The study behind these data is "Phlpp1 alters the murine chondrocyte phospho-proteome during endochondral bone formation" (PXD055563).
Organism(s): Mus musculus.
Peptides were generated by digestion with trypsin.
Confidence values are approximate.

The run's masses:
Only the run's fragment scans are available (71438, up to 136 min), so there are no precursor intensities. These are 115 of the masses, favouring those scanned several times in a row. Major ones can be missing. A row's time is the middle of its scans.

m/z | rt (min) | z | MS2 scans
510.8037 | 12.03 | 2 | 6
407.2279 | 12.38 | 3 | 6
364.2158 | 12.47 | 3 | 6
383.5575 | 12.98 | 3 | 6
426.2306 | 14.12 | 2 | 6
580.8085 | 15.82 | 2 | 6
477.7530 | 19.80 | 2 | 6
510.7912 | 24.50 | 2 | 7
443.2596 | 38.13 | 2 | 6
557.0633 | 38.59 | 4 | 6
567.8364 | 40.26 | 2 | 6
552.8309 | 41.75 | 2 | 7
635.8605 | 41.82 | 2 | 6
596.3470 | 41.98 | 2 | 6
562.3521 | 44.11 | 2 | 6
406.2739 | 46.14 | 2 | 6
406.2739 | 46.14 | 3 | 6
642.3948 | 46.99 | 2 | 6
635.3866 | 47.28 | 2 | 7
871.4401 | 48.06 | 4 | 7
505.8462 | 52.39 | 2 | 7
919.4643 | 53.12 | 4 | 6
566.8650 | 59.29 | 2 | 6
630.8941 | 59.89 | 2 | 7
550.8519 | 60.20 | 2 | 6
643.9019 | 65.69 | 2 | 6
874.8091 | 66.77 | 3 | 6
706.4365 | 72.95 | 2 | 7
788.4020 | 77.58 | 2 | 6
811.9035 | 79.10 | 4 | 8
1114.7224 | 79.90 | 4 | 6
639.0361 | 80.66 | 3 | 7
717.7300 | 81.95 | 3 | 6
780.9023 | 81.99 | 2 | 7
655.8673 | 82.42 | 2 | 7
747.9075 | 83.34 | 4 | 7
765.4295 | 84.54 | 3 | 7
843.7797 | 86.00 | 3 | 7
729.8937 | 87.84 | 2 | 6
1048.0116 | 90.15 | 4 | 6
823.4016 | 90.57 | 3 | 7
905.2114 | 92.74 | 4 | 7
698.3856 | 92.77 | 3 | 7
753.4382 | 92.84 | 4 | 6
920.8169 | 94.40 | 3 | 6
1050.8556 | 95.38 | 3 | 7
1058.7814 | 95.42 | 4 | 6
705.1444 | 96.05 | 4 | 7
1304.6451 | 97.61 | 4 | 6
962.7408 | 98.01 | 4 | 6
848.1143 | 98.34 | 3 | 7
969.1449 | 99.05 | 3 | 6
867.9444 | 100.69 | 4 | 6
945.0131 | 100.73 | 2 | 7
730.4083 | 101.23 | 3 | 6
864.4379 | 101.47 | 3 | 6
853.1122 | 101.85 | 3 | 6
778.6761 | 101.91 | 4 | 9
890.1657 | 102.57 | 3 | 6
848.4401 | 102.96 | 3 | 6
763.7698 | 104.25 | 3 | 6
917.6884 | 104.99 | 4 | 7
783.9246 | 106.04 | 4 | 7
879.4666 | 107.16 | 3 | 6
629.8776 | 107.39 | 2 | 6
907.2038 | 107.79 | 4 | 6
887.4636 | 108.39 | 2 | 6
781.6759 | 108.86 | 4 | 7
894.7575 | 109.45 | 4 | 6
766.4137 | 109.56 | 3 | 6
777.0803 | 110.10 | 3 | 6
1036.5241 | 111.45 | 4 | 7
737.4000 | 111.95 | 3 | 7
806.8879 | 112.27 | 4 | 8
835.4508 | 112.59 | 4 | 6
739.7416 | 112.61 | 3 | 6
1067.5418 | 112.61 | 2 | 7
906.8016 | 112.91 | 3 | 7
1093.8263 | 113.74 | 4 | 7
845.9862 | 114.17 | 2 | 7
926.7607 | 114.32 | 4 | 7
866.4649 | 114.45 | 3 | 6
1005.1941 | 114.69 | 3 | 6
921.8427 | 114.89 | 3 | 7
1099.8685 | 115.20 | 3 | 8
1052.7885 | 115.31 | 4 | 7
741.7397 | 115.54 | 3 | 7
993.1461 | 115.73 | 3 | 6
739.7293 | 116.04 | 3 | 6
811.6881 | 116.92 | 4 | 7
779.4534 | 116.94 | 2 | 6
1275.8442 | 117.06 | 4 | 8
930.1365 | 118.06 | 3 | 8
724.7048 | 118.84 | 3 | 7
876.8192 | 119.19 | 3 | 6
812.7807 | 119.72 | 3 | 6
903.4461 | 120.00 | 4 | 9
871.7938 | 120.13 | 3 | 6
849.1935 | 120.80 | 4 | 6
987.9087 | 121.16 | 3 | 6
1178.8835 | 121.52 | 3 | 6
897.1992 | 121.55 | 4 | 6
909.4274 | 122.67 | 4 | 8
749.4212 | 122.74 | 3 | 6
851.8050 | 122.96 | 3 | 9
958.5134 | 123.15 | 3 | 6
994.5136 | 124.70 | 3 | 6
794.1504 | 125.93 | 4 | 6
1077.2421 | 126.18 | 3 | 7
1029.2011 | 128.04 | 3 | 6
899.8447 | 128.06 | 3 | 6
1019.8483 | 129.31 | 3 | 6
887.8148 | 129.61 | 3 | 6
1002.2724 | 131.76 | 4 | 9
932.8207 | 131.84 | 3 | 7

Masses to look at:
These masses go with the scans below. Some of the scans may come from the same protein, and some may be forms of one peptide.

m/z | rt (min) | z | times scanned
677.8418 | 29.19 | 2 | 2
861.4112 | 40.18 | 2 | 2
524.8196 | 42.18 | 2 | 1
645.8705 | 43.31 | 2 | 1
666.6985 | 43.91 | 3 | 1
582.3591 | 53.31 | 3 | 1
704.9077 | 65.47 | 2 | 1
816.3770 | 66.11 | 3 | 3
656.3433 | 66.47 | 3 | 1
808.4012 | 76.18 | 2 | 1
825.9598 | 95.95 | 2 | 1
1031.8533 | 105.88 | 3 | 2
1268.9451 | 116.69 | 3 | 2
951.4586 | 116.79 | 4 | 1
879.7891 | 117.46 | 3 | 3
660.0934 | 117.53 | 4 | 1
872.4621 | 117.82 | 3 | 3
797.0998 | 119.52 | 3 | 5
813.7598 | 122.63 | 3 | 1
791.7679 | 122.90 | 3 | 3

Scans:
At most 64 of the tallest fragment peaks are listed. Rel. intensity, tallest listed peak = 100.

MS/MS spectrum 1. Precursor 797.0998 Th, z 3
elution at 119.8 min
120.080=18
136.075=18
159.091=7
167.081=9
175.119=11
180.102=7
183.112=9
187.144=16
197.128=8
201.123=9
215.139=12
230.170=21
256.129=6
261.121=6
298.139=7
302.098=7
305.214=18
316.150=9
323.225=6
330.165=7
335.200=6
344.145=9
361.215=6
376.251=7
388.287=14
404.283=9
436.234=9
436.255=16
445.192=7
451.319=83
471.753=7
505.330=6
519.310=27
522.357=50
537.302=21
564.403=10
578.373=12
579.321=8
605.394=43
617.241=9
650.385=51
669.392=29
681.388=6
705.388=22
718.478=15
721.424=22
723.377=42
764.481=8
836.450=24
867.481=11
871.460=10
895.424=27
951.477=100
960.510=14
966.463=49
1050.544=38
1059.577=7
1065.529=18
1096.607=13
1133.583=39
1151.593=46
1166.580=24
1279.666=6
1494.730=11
Match: [TMTpro]-MTLADDVTLDDLIM[Oxidation]AK[TMTpro]
Assignment confidence: secure, 99%
Protein: 26S proteasome regulatory subunit 4 (Psmc1, P62192)
Explained peaks: 451.319 y1; 522.357 y2; 669.392 y3; 335.200 y3^2+; 436.255 b1; 537.302 b2; 650.385 b3; 721.424 b4; 836.450 b5; 951.477 b6; 1050.544 b7; 1151.593 b8; 1494.730 b11; 505.330 y2-NH3; 605.394 y3-CH4SO; 718.478 y4-CH4SO; 1133.583 b8-H2O; 183.112 VT-H2O internal; 187.144 TL-CO internal; 197.128 TL-H2O internal; 201.123 VT internal; 215.139 TL internal; 298.139 DVT-H2O internal; 302.098 ADD internal; 316.150 DVT internal; 330.165 TLD internal; 344.145 LDD internal; 445.192 TLDD internal; 305.214 tag ion

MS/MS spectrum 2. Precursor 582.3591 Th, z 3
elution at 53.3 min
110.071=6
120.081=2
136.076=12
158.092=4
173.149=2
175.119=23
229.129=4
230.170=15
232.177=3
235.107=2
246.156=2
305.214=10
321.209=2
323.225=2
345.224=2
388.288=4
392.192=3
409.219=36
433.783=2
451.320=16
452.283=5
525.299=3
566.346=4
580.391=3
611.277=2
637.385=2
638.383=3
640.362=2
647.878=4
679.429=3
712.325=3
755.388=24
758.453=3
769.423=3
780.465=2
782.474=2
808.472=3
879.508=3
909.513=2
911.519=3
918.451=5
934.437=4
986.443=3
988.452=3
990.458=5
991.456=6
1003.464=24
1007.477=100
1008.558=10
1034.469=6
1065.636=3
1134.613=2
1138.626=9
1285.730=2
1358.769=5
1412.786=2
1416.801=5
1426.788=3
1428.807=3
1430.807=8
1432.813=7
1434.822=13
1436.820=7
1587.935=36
Match: [TMTpro]-K[TMTpro]EAELDK[TMTpro]
Assignment confidence: probable, 90%
Protein: Protein phosphatase 1A (Ppm1a, P49443)
Explained peaks: 451.320 y1; 566.346 y2; 679.429 y3; 808.472 y4; 879.508 y5; 1008.558 y6; 433.783 b2^2+; 647.878 b6^2+; 305.214 tag ion
Probably co-isolated: [TMTpro]-FTSDYAR (2+, m/z 582.30): 175.119 y1; 246.156 y2; 409.219 y3; 611.277 y5; 640.362 b3; 712.325 y6; 755.388 b4; 918.451 b5

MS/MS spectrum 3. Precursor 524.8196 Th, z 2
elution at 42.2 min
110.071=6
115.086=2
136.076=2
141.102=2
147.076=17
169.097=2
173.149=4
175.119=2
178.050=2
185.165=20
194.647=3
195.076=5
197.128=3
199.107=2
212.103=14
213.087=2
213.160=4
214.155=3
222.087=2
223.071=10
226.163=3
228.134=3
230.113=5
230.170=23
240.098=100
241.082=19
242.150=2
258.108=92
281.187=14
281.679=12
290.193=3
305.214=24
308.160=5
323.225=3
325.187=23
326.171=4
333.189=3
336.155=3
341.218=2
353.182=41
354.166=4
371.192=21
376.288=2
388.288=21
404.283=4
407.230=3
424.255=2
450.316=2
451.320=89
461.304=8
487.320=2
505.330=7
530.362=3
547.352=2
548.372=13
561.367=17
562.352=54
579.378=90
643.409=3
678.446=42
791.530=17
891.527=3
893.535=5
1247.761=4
Match: [Acetyl]-TVAGVQK[TMTpro]
Assignment confidence: outside chance, 30%
Protein: Inactive phospholipid phosphatase 7 (Plpp7, Q91WB2), if the peptide is right
Explained peaks: 451.320 y1; 579.378 y2; 678.446 y3; 371.192 b4; 561.367 y2-H2O; 562.352 y2-NH3; 353.182 b4-H2O; 228.134 VAG internal; 305.214 tag ion

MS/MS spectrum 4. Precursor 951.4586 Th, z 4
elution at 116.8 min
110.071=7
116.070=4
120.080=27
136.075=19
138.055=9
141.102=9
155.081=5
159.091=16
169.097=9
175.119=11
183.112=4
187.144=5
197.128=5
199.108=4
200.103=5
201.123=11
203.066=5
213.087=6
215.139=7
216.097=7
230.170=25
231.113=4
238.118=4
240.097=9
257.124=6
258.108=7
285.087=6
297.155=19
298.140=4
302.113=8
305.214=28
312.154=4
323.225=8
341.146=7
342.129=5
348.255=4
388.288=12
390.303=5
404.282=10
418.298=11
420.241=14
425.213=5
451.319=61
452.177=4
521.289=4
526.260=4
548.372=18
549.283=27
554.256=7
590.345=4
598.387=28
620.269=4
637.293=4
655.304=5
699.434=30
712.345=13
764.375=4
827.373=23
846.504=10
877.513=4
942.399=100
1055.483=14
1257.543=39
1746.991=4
Match: [TMTpro]-DEYDDLSDLTPAQQETLSDWDSQFTFK[TMTpro]
Assignment confidence: probable, 90%
Protein: Membrane-associated progesterone receptor component 1 (Pgrmc1, O55022)
Explained peaks: 451.319 y1; 598.387 y2; 699.434 y3; 846.504 y4; 420.241 b1; 549.283 b2; 712.345 b3; 827.373 b4; 942.399 b5; 1055.483 b6; 1257.543 b8; 521.289 a2; 141.102 PA-CO internal; 169.097 PA internal; 183.112 LS-H2O internal; 187.144 LT-CO internal; 197.128 LT-H2O internal; 199.108 TP internal; 200.103 AQ internal; 201.123 LS internal; 203.066 SD internal; 215.139 LT internal; 216.097 SQ internal; 240.097 QE-H2O internal; 257.124 QQ internal; 258.108 QE internal; 297.155 PAQ internal; 302.113 DW internal; 425.213 PAQQ internal; 554.256 PAQQE internal; 655.304 PAQQET internal; 120.080 imm F; 136.075 imm Y; 159.091 imm W; 305.214 tag ion

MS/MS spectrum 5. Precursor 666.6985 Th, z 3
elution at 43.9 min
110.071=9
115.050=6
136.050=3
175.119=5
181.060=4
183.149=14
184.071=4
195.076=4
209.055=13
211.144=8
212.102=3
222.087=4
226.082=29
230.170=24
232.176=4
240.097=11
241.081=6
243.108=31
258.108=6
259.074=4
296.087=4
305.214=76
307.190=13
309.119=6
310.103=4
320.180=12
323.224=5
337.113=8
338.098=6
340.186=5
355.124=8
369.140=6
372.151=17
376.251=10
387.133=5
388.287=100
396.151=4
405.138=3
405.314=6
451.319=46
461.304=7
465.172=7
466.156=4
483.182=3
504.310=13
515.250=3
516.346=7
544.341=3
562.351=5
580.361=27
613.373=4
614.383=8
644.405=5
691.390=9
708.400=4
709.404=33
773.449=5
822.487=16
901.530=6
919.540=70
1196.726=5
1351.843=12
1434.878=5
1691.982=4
Match: NQEQM[Oxidation]K[TMTpro]PLEEK[TMTpro]
Assignment confidence: secure, 99%
Protein: 26S proteasome regulatory subunit 4 (Psmc1, P62192)
Explained peaks: 451.319 y1; 580.361 y2; 709.404 y3; 822.487 y4; 919.540 y5; 1351.843 y6; 243.108 b2; 372.151 b3; 562.351 y2-H2O; 691.390 y3-H2O; 901.530 y5-H2O; 1434.878 y7-CH4SO; 1691.982 y9-CH4SO; 226.082 b2-NH3; 355.124 b3-NH3; 483.182 b4-NH3; 340.186 PLE internal; 708.400 QM[Oxidation]K[TMTpro] internal; 305.214 tag ion

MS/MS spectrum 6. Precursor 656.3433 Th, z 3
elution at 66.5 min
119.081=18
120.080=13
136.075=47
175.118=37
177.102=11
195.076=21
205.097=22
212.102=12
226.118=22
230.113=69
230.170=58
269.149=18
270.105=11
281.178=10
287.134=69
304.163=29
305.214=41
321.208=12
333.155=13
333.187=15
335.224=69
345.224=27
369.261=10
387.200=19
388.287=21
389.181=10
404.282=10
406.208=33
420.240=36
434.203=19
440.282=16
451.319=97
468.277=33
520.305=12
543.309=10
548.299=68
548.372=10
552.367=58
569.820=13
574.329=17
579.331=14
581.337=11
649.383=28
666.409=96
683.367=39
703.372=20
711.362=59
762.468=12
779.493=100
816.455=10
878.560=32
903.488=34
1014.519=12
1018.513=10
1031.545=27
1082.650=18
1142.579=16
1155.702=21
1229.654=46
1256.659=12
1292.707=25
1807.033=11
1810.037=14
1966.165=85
Match: [TMTpro]-DQYPQQSLEQIGTR
Assignment confidence: secure, 99%
Protein: Tetratricopeptide repeat protein 17 (Ttc17, E9PVB5)
Explained peaks: 175.118 y1; 333.187 y3; 574.329 y5; 703.372 y6; 816.455 y7; 903.488 y8; 1031.545 y9; 1256.659 y11; 420.240 b1; 548.299 b2; 711.362 b3; 1014.519 y9-NH3; 1142.579 y10-NH3; 520.305 a2; 683.367 a3; 389.181 QYP internal; 136.075 imm Y; 305.214 tag ion

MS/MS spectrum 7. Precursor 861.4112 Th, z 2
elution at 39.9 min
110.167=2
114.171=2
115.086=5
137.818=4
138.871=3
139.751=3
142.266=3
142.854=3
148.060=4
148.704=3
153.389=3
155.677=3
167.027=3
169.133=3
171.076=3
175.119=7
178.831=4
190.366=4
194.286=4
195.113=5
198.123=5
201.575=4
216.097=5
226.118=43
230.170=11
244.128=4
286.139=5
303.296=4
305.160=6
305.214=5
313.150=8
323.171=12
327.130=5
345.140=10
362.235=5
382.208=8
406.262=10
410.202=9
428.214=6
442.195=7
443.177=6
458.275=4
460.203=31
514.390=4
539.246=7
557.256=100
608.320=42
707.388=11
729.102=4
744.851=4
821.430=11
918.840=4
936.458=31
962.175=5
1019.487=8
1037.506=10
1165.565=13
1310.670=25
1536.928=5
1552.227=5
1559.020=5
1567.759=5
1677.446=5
Match: [TMTpro]-TSDVNDTQPPQSE
Assignment confidence: secure, 99%
Protein: Myosin-10 (Myh10, Q61879)
Explained peaks: 148.060 y1; 460.203 y4; 557.256 y5; 406.262 b1; 608.320 b3; 707.388 b4; 821.430 b5; 936.458 b6; 1037.506 b7; 1165.565 b8; 345.140 y3-H2O; 442.195 y4-H2O; 443.177 y4-NH3; 539.246 y5-H2O; 1019.487 b7-H2O; 195.113 PP internal; 198.123 QP-CO internal; 216.097 QS internal; 226.118 QP internal; 313.150 PQS internal; 323.171 QPP internal; 410.202 PPQS internal; 305.214 tag ion

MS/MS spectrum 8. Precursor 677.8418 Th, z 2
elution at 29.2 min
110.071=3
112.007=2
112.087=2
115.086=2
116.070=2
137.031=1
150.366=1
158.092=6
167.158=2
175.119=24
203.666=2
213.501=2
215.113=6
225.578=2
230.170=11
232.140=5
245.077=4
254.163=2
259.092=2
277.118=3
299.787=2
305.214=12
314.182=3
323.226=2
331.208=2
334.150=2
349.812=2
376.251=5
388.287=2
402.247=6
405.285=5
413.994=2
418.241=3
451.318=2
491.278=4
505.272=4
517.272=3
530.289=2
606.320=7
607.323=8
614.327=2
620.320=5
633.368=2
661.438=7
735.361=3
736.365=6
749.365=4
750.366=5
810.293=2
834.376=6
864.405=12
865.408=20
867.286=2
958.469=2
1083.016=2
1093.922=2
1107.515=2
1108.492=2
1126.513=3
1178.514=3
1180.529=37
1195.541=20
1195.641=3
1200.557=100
Match: [TMTpro]-ADEETSSVGR
Assignment confidence: secure, 99%
Protein: 5-azacytidine-induced protein 2 (Azi2, Q9QYP6)
Explained peaks: 175.119 y1; 232.140 y2; 331.208 y3; 418.241 y4; 505.272 y5; 606.320 y6; 735.361 y7; 864.405 y8; 376.251 b1; 491.278 b2; 620.320 b3; 749.365 b4; 158.092 y1-NH3; 215.113 y2-NH3; 314.182 y3-NH3; 112.087 imm R-NH3; 305.214 tag ion

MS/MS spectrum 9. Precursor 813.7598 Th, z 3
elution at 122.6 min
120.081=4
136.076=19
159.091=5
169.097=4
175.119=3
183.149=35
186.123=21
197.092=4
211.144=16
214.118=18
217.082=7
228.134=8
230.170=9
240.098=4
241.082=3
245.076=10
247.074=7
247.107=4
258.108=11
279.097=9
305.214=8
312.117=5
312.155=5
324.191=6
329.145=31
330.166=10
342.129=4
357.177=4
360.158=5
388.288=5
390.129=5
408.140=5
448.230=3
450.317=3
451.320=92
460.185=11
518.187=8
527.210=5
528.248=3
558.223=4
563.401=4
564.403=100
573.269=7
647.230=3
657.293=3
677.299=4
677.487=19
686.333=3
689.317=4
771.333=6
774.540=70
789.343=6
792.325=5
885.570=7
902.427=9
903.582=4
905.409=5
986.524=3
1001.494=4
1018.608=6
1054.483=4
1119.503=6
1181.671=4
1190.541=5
Match: NVDMLSELVQEYDEPILK[TMTpro]
Assignment confidence: secure, 99%
Protein: Nucleosome assembly protein 1-like 4 (Nap1l4, Q78ZA7)
Explained peaks: 451.320 y1; 564.403 y2; 677.487 y3; 774.540 y4; 903.582 y5; 1018.608 y6; 1181.671 y7; 214.118 b2; 329.145 b3; 460.185 b4; 573.269 b5; 789.343 b7; 902.427 b8; 1001.494 b9; 885.570 y5-H2O; 197.092 b2-NH3; 312.117 b3-NH3; 771.333 b7-H2O; 186.123 a2; 183.149 PI-CO internal; 211.144 PI internal; 217.082 SE internal; 228.134 VQ internal; 240.098 QE-H2O internal; 245.076 DE internal; 247.074 DM internal; 258.108 QE internal; 279.097 YD internal; 312.155 LSE-H2O internal; 330.166 LSE internal; 342.129 DEP internal; 357.177 VQE internal; 360.158 DML internal; 390.129 EYD-H2O internal; 408.140 EYD internal; 136.076 imm Y; 305.214 tag ion

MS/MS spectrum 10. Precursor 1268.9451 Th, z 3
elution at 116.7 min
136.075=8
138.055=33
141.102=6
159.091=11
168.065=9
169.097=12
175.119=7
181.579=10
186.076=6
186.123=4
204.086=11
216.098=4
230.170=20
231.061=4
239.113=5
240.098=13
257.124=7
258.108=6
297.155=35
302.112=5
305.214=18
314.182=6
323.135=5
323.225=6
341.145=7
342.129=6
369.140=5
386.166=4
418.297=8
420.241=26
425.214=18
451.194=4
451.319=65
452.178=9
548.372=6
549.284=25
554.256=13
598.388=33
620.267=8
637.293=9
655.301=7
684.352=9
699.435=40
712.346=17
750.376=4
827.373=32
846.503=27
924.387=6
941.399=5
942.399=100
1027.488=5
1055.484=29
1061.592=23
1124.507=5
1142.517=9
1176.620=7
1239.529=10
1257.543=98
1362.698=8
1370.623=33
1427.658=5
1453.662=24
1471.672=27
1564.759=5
Match: [TMTpro]-DEYDDLSDLTPAQQETLSDWDSQFTFK[TMTpro] selected as M+2
Assignment confidence: secure, 99%
Protein: Membrane-associated progesterone receptor component 1 (Pgrmc1, O55022)
Explained peaks: 451.319 y1; 598.388 y2; 699.435 y3; 846.503 y4; 1061.592 y6; 1176.620 y7; 1362.698 y8; 1564.759 y10; 420.241 b1; 549.284 b2; 712.346 b3; 827.373 b4; 942.399 b5; 1055.484 b6; 1142.517 b7; 1257.543 b8; 1370.623 b9; 1471.672 b10; 924.387 b5-H2O; 1124.507 b7-H2O; 1239.529 b8-H2O; 1453.662 b10-H2O; 684.352 a3; 1027.488 a6; 141.102 PA-CO internal; 169.097 PA internal; 216.098 SQ internal; 231.061 DD internal; 240.098 QE-H2O internal; 257.124 QQ internal; 258.108 QE internal; 297.155 PAQ internal; 302.112 DW internal; 386.166 QQE internal; 425.214 PAQQ internal; 554.256 PAQQE internal; 655.301 PAQQET internal; 136.075 imm Y; 159.091 imm W; 305.214 tag ion

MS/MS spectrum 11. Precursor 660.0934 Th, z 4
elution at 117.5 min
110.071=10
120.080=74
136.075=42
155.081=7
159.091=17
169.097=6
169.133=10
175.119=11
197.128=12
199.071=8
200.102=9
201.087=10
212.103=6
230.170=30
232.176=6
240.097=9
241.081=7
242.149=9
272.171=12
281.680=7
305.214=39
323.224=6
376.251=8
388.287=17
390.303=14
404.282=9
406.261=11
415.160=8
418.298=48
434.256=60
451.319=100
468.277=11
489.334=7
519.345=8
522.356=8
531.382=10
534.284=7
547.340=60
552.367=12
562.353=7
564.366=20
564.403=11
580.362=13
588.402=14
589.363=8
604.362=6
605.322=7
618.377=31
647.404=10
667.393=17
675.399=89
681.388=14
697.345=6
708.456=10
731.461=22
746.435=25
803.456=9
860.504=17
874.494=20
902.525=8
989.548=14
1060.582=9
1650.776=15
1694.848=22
Match: [TMTpro]-ELQAQIAELQEDFESEK[TMTpro] with a sodium ion in place of a proton (+21.982 Da); the site is not settled
Assignment confidence: probable, 90%
Protein: Myosin-10 (Myh10, Q61879)
Explained peaks: 451.319 y1; 580.362 y2; 667.393 y3; 1650.776 y11; 434.256 b1; 547.340 b2; 675.399 b3; 746.435 b4; 874.494 b5; 1694.848 b12; 562.353 y2-H2O; 281.680 y2-H2O^2+; 406.261 a1; 519.345 a2; 647.404 a3; 200.102 QA internal; 201.087 AE internal; 242.149 LQ internal; 120.080 imm F; 305.214 tag ion

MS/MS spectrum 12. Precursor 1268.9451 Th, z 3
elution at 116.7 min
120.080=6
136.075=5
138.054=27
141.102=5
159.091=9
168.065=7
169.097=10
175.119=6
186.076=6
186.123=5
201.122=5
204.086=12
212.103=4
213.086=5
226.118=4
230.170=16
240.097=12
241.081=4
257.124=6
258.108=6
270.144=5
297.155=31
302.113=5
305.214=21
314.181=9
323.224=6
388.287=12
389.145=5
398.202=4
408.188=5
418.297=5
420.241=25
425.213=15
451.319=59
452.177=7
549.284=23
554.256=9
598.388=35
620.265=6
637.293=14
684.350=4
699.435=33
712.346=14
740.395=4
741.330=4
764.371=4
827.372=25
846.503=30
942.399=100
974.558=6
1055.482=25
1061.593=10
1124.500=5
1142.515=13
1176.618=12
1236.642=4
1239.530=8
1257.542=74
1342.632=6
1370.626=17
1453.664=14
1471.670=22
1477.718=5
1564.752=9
Match: [TMTpro]-DEYDDLSDLTPAQQETLSDWDSQFTFK[TMTpro] selected as M+2
Assignment confidence: secure, 99%
Protein: Membrane-associated progesterone receptor component 1 (Pgrmc1, O55022)
Explained peaks: 451.319 y1; 598.388 y2; 699.435 y3; 846.503 y4; 974.558 y5; 1061.593 y6; 1176.618 y7; 1477.718 y9; 1564.752 y10; 420.241 b1; 549.284 b2; 712.346 b3; 827.372 b4; 942.399 b5; 1055.482 b6; 1142.515 b7; 1257.542 b8; 1370.626 b9; 1471.670 b10; 1124.500 b7-H2O; 1239.530 b8-H2O; 1453.664 b10-H2O; 684.350 a3; 1342.632 a9; 141.102 PA-CO internal; 169.097 PA internal; 201.122 LS internal; 240.097 QE-H2O internal; 257.124 QQ internal; 258.108 QE internal; 270.144 TPA internal; 297.155 PAQ internal; 302.113 DW internal; 389.145 SDW internal; 398.202 TPAQ internal; 425.213 PAQQ internal; 554.256 PAQQE internal; 120.080 imm F; 136.075 imm Y; 159.091 imm W; 305.214 tag ion

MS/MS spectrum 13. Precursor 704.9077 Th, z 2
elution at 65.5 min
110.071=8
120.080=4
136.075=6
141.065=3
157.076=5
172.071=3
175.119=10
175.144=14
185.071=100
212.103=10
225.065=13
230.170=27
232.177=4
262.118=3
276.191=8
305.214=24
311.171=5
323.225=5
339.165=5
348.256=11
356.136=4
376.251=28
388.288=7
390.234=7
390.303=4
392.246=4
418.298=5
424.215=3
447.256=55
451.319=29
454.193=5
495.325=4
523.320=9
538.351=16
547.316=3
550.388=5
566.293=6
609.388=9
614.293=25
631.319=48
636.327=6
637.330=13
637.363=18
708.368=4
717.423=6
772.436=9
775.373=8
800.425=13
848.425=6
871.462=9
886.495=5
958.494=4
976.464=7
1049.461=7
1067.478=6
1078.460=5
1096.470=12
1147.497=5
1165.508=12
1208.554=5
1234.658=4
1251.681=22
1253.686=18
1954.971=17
Match: [TMTpro]-AFNYASK[TMTpro]
Assignment confidence: secure, 99%
Protein: Gamma-tubulin complex component 2 (Tubgcp2, Q921G8)
Explained peaks: 451.319 y1; 538.351 y2; 609.388 y3; 886.495 y5; 376.251 b1; 523.320 b2; 637.363 b3; 800.425 b4; 871.462 b5; 958.494 b6; 348.256 a1; 495.325 a2; 120.080 imm F; 136.075 imm Y; 305.214 tag ion

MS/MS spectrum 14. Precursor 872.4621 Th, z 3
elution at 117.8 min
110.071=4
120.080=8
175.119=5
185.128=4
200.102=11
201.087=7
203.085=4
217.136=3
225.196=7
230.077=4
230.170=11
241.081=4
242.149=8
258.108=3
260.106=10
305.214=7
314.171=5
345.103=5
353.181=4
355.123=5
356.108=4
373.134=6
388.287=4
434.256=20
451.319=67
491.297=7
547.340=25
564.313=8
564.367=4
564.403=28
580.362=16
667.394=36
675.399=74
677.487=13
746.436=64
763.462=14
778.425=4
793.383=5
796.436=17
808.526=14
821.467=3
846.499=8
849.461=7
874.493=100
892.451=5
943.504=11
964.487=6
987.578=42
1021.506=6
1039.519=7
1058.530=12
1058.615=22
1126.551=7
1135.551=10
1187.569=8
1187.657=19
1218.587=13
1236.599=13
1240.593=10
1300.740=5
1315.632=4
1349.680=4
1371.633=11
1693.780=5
Against scan 11, the neutral mass is about 21.98 Da lighter. Shared peaks include that scan's b1, b2, b3, b4, b5, y1, y2 and y3.
Match: [TMTpro]-ELQAQIAELQEDFESEK[TMTpro]
Assignment confidence: secure, 99%
Protein: Myosin-10 (Myh10, Q61879)
Explained peaks: 451.319 y1; 580.362 y2; 667.394 y3; 796.436 y4; 943.504 y5; 1058.530 y6; 1187.569 y7; 1315.632 y8; 434.256 b1; 547.340 b2; 675.399 b3; 746.436 b4; 874.493 b5; 987.578 b6; 1058.615 b7; 1187.657 b8; 1300.740 b9; 778.425 y4-H2O; 846.499 a5; 185.128 IA internal; 200.102 QA internal; 201.087 AE internal; 242.149 LQ internal; 258.108 QE internal; 314.171 IAE internal; 355.123 QED-H2O internal; 373.134 QED internal; 120.080 imm F; 305.214 tag ion

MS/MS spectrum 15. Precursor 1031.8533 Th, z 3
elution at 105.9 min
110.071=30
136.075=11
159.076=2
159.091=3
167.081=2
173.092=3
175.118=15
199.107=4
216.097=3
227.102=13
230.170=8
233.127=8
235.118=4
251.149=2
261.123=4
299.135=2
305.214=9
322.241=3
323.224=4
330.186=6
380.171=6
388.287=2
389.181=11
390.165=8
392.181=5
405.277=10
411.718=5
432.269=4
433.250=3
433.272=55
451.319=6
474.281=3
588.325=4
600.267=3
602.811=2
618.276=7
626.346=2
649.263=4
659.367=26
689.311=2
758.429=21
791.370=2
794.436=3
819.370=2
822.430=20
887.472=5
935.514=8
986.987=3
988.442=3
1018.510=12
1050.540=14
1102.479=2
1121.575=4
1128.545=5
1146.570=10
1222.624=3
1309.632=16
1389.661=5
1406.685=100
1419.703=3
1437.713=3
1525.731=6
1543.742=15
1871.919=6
Match: [TMTpro]-QPEYLDATGGTLHPYQMEGLNWLR
Assignment confidence: secure, 99%
Protein: Chromodomain-helicase-DNA-binding protein 4 (Chd4, Q6PDQ2)
Explained peaks: 175.118 y1; 474.281 y3; 588.325 y4; 758.429 y6; 887.472 y7; 1018.510 y8; 1146.570 y9; 1309.632 y10; 1406.685 y11; 1543.742 y12; 1871.919 y16; 986.987 y17^2+; 433.272 b1; 659.367 b3; 822.430 b4; 935.514 b5; 1050.540 b6; 1121.575 b7; 1222.624 b8; 1437.713 b11; 1389.661 y11-NH3; 1525.731 y12-H2O; 1419.703 b11-H2O; 405.277 a1; 794.436 a4; 159.076 TG internal; 173.092 AT internal; 199.107 PE-CO internal; 216.097 TGG internal; 227.102 PE internal; 233.127 PY-CO internal; 235.118 HP internal; 251.149 LH internal; 261.123 PY internal; 389.181 PYQ internal; 390.165 PEY internal; 392.181 YLD internal; 618.276 PEYLD internal; 649.263 PYQME internal; 689.311 PEYLDA internal; 110.071 imm H; 136.075 imm Y; 159.091 imm W; 305.214 tag ion

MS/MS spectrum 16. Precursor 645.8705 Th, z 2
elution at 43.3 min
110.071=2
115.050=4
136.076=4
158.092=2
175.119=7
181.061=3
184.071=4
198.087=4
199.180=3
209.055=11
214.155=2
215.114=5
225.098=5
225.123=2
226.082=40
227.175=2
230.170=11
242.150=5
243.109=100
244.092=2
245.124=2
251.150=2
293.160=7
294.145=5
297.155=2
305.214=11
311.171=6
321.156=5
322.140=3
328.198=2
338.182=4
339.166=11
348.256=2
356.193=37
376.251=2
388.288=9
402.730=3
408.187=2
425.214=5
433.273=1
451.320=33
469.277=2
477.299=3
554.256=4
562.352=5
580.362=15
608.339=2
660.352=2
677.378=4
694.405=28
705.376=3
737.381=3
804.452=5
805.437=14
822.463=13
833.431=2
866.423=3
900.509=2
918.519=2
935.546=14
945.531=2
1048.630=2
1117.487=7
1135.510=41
Match: NQILQNEK[TMTpro]
Assignment confidence: secure, 99%
Protein: Myosin-10 (Myh10, Q61879)
Explained peaks: 451.320 y1; 580.362 y2; 694.405 y3; 822.463 y4; 935.546 y5; 1048.630 y6; 243.109 b2; 356.193 b3; 469.277 b4; 562.352 y2-H2O; 677.378 y3-NH3; 804.452 y4-H2O; 805.437 y4-NH3; 402.730 y4-H2O^2+; 918.519 y5-NH3; 225.098 b2-H2O; 226.082 b2-NH3; 338.182 b3-H2O; 339.166 b3-NH3; 215.114 a2; 328.198 a3; 199.180 IL-CO internal; 214.155 QI-CO internal; 227.175 IL internal; 242.150 QI internal; 244.092 NE internal; 305.214 tag ion

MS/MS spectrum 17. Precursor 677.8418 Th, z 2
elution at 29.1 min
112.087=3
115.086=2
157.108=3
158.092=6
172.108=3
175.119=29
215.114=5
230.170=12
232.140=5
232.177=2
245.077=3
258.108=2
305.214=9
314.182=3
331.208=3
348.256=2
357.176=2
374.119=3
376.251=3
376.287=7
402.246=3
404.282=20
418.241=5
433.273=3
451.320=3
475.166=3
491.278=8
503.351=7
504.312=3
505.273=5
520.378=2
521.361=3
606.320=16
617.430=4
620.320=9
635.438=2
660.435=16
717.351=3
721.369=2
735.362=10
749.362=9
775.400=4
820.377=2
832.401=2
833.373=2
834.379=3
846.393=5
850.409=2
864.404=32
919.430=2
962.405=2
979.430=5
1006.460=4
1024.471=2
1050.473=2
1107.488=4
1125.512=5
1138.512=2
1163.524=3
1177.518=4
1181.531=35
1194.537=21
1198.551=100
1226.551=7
Same precursor as scan 8 and at about the same time. The peaks in common include that scan's y1, y2, y3, y4, y5, y6, y7 and y8.
Match: [TMTpro]-ADEETSSVGR
Assignment confidence: secure, 99%
Protein: 5-azacytidine-induced protein 2 (Azi2, Q9QYP6)
Explained peaks: 175.119 y1; 232.140 y2; 331.208 y3; 418.241 y4; 505.273 y5; 606.320 y6; 735.362 y7; 864.404 y8; 979.430 y9; 376.251 b1; 491.278 b2; 620.320 b3; 749.362 b4; 850.409 b5; 1024.471 b7; 157.108 y1-H2O; 158.092 y1-NH3; 215.114 y2-NH3; 314.182 y3-NH3; 717.351 y7-H2O; 846.393 y8-H2O; 962.405 y9-NH3; 832.401 b5-H2O; 919.430 b6-H2O; 1006.460 b7-H2O; 348.256 a1; 721.369 a4; 374.119 DEE internal; 475.166 DEET internal; 112.087 imm R-NH3; 305.214 tag ion

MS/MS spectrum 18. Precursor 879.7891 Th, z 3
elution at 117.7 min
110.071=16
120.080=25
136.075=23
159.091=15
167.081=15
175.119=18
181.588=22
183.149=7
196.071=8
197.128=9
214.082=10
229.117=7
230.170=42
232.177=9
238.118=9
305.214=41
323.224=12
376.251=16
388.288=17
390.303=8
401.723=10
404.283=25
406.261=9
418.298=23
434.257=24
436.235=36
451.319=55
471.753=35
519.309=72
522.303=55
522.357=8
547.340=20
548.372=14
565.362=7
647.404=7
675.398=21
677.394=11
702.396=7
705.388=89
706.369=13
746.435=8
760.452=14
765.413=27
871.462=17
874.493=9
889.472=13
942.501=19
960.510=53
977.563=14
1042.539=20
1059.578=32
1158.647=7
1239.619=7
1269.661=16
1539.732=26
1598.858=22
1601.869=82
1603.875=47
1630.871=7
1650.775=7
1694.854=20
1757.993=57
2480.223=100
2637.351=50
Match: [TMTpro]-ELQAQIAELQEDFESEK[TMTpro] plus a sodium ion in place of a proton (+21.982 Da), site not determined
Assignment confidence: uncertain, 40%
Protein: Myosin-10 (Myh10, Q61879), if the peptide is right
Explained peaks: 451.319 y1; 1650.775 y11; 434.257 b1; 547.340 b2; 675.398 b3; 746.435 b4; 874.493 b5; 1694.854 b12; 406.261 a1; 647.404 a3; 2637.351 precursor; 120.080 imm F; 305.214 tag ion

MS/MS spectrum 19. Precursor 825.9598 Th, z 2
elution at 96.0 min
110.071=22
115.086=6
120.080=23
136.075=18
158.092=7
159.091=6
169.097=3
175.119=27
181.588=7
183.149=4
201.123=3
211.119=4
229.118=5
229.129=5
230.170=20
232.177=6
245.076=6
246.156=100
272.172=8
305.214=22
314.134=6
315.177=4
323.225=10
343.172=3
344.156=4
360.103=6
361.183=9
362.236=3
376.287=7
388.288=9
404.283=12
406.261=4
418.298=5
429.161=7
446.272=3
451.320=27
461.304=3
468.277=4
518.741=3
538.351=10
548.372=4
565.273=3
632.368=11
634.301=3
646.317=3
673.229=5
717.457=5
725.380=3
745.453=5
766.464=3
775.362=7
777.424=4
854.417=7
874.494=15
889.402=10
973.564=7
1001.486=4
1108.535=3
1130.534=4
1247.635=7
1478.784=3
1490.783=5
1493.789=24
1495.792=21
Match: [TMTpro]-VGGNIEVLGFN[Deamidated]AR
Assignment confidence: secure, 99%
Protein: Chromodomain-helicase-DNA-binding protein 4 (Chd4, Q6PDQ2) (or a close relative)
Explained peaks: 175.119 y1; 246.156 y2; 361.183 y3; 565.273 y5; 777.424 y7; 1247.635 y12; 404.283 b1; 461.304 b2; 632.368 b4; 745.453 b5; 874.494 b6; 973.564 b7; 158.092 y1-NH3; 229.129 y2-NH3; 343.172 y3-H2O; 344.156 y3-NH3; 376.287 a1; 717.457 a5; 201.123 EV-CO internal; 229.118 EV internal; 120.080 imm F; 305.214 tag ion

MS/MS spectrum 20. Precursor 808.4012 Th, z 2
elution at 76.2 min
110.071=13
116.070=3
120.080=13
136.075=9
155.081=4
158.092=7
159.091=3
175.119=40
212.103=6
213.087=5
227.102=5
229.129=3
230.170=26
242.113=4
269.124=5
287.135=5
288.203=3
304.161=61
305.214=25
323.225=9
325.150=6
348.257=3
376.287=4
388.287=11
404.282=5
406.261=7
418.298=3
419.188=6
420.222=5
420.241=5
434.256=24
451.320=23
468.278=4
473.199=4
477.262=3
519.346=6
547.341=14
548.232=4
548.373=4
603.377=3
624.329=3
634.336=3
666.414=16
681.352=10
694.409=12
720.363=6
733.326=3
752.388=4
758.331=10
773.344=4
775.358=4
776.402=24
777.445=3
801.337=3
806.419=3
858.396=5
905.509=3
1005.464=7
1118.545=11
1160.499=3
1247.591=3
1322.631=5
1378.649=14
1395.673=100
Match: [TMTpro]-EIFM[Oxidation]QVEDER
Assignment confidence: secure, 99%
Protein: Myosin-10 (Myh10, Q61879)
Explained peaks: 175.119 y1; 304.161 y2; 419.188 y3; 548.232 y4; 775.358 y6; 434.256 b1; 547.341 b2; 694.409 b3; 158.092 y1-NH3; 287.135 y2-NH3; 758.331 y6-NH3; 858.396 y7-CH4SO; 1005.464 y8-CH4SO; 1118.545 y9-CH4SO; 777.445 b4-CH4SO; 905.509 b5-CH4SO; 406.261 a1; 519.346 a2; 666.414 a3; 776.402 precursor-CH4SO^2+; 120.080 imm F; 305.214 tag ion

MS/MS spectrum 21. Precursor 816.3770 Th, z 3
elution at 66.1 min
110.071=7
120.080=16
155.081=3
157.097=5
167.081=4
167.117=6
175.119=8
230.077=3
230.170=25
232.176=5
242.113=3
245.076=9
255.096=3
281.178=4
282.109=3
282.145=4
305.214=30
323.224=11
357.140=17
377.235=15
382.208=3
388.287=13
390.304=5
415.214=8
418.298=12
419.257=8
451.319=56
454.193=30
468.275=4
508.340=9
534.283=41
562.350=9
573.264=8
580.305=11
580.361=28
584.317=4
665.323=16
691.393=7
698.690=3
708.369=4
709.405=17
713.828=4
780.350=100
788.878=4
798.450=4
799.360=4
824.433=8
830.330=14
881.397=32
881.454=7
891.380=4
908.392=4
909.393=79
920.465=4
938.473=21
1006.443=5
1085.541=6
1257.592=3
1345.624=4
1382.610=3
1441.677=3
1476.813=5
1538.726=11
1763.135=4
Match: [TMTpro]-NDMDEPPSGDFGGDEEK[TMTpro]
Assignment confidence: secure, 99%
Protein: Chromodomain-helicase-DNA-binding protein 4 (Chd4, Q6PDQ2)
Explained peaks: 451.319 y1; 580.361 y2; 709.405 y3; 824.433 y4; 881.454 y5; 938.473 y6; 1085.541 y7; 1257.592 y9; 1441.677 y11; 1538.726 y12; 419.257 b1; 534.283 b2; 665.323 b3; 780.350 b4; 909.393 b5; 1006.443 b6; 562.350 y2-H2O; 691.393 y3-H2O; 920.465 y6-H2O; 891.380 b5-H2O; 881.397 a5; 230.077 GGD internal; 242.113 PSG internal; 245.076 DE internal; 282.145 PPS internal; 357.140 PSGD internal; 454.193 PPSGD internal; 120.080 imm F; 305.214 tag ion

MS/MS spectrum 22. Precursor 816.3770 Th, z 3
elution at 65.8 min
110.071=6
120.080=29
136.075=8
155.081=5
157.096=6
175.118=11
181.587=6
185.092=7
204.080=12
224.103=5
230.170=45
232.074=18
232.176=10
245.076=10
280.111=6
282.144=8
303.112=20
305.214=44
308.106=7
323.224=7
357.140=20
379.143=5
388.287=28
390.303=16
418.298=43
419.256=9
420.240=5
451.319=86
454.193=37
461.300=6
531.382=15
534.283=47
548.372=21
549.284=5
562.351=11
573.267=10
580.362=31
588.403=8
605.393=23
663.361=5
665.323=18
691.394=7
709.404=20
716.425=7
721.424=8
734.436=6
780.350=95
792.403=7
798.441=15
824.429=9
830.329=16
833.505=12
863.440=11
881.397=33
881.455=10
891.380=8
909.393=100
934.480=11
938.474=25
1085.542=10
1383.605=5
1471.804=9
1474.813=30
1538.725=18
The same precursor as scan 21 and at about the same time. Recurring here: scan 21's y1, y2, y3, y4, y5, y6, y7 and y12.
Match: [TMTpro]-NDMDEPPSGDFGGDEEK[TMTpro]
Assignment confidence: secure, 99%
Protein: Chromodomain-helicase-DNA-binding protein 4 (Chd4, Q6PDQ2)
Explained peaks: 451.319 y1; 580.362 y2; 709.404 y3; 824.429 y4; 881.455 y5; 938.474 y6; 1085.542 y7; 1538.725 y12; 419.256 b1; 534.283 b2; 665.323 b3; 780.350 b4; 909.393 b5; 562.351 y2-H2O; 691.394 y3-H2O; 863.440 y5-H2O; 891.380 b5-H2O; 881.397 a5; 157.096 PS-CO internal; 185.092 PS internal; 245.076 DE internal; 282.144 PPS internal; 357.140 PSGD internal; 454.193 PPSGD internal; 120.080 imm F; 305.214 tag ion

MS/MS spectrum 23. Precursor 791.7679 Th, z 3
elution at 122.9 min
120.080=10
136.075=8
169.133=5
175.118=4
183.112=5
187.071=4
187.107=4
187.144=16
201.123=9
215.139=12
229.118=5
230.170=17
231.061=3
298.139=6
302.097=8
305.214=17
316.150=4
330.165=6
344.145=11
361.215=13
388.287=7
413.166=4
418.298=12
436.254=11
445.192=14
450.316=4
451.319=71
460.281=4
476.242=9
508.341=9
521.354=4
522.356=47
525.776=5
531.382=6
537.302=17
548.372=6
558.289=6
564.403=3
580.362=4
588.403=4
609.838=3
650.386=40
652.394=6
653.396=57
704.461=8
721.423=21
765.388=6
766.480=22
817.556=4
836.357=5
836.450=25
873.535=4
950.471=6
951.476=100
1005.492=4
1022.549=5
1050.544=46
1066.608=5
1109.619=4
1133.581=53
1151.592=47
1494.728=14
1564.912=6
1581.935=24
Against scan 1, the neutral mass is about 16.00 Da lighter. Recurring here: that scan's b4, b5, b6, b7, b8, b11, y1 and y2. Shifted by that mass: scan 1's y3 to 653.396.
Match: [TMTpro]-MTLADDVTLDDLIMAK[TMTpro]
Assignment confidence: secure, 99%
Protein: 26S proteasome regulatory subunit 4 (Psmc1, P62192)
Explained peaks: 451.319 y1; 522.356 y2; 653.396 y3; 766.480 y4; 1109.619 y7; 436.254 b1; 537.302 b2; 650.386 b3; 721.423 b4; 836.450 b5; 951.476 b6; 1050.544 b7; 1151.592 b8; 1494.728 b11; 1133.581 b8-H2O; 1022.549 a7; 183.112 VT-H2O internal; 187.071 AD internal; 187.144 TL-CO internal; 201.123 VT internal; 215.139 TL internal; 229.118 LD internal; 231.061 DD internal; 298.139 DVT-H2O internal; 302.097 ADD internal; 316.150 DVT internal; 330.165 TLD internal; 344.145 LDD internal; 445.192 TLDD internal; 305.214 tag ion

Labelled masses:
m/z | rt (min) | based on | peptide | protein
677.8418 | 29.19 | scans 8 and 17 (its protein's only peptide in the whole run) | [TMTpro]-ADEETSSVGR | Azi2 (rests on one peptide)
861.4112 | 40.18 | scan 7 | [TMTpro]-TSDVNDTQPPQSE | Myh10
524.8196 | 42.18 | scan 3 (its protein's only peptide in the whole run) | [Acetyl]-TVAGVQK[TMTpro] (only a guess) | Plpp7, if the peptide is right (rests on one peptide)
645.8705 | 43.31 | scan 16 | NQILQNEK[TMTpro] | Myh10
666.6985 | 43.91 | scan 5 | NQEQM[Oxidation]K[TMTpro]PLEEK[TMTpro] | Psmc1
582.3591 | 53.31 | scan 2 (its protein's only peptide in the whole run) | [TMTpro]-K[TMTpro]EAELDK[TMTpro] | Ppm1a (rests on one peptide)
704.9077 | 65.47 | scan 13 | [TMTpro]-AFNYASK[TMTpro] | Tubgcp2
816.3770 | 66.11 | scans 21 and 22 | [TMTpro]-NDMDEPPSGDFGGDEEK[TMTpro] | Chd4
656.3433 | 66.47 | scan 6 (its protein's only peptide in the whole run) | [TMTpro]-DQYPQQSLEQIGTR | Ttc17 (rests on one peptide)
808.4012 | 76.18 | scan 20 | [TMTpro]-EIFM[Oxidation]QVEDER | Myh10
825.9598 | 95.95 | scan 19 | [TMTpro]-VGGNIEVLGFN[Deamidated]AR | Chd4 (or a close relative)
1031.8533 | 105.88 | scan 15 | [TMTpro]-QPEYLDATGGTLHPYQMEGLNWLR | Chd4
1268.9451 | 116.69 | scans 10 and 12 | [TMTpro]-DEYDDLSDLTPAQQETLSDWDSQFTFK[TMTpro] selected as M+2 | Pgrmc1
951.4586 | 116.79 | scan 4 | [TMTpro]-DEYDDLSDLTPAQQETLSDWDSQFTFK[TMTpro] | Pgrmc1
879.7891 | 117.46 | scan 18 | [TMTpro]-ELQAQIAELQEDFESEK[TMTpro], carrying a sodium ion in place of a proton (+21.982 Da) at an undetermined site (only a guess) | Myh10, if the peptide is right
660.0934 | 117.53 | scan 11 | [TMTpro]-ELQAQIAELQEDFESEK[TMTpro] + a sodium ion in place of a proton (+21.982 Da) (site open) | Myh10
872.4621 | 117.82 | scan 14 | [TMTpro]-ELQAQIAELQEDFESEK[TMTpro] | Myh10
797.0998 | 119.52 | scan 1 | [TMTpro]-MTLADDVTLDDLIM[Oxidation]AK[TMTpro] | Psmc1
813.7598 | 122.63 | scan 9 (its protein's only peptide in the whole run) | NVDMLSELVQEYDEPILK[TMTpro] | Nap1l4 (rests on one peptide)
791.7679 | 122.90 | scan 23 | [TMTpro]-MTLADDVTLDDLIMAK[TMTpro] | Psmc1

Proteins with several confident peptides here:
- Scans 1, 5 and 23: 2 peptides of 26S proteasome regulatory subunit 4 (Psmc1, P62192). These scans cover residues 81-91 and 372-387 of its 440 residues.
- Scans 7, 11, 14, 16 and 20: 4 peptides of Myosin-10 (Myh10, Q61879). These scans cover residues 938-945, 1115-1131, 1853-1862 and 1964-1976 of its 1976 residues. Scan 18 may belong here too.
- Scans 15, 19, 21 and 22: 3 peptides of Chromodomain-helicase-DNA-binding protein 4 (Chd4, Q6PDQ2). These scans cover residues 571-587, 708-731 and 1400-1412 of its 1915 residues. 1 of the peptides could also come from a close relative.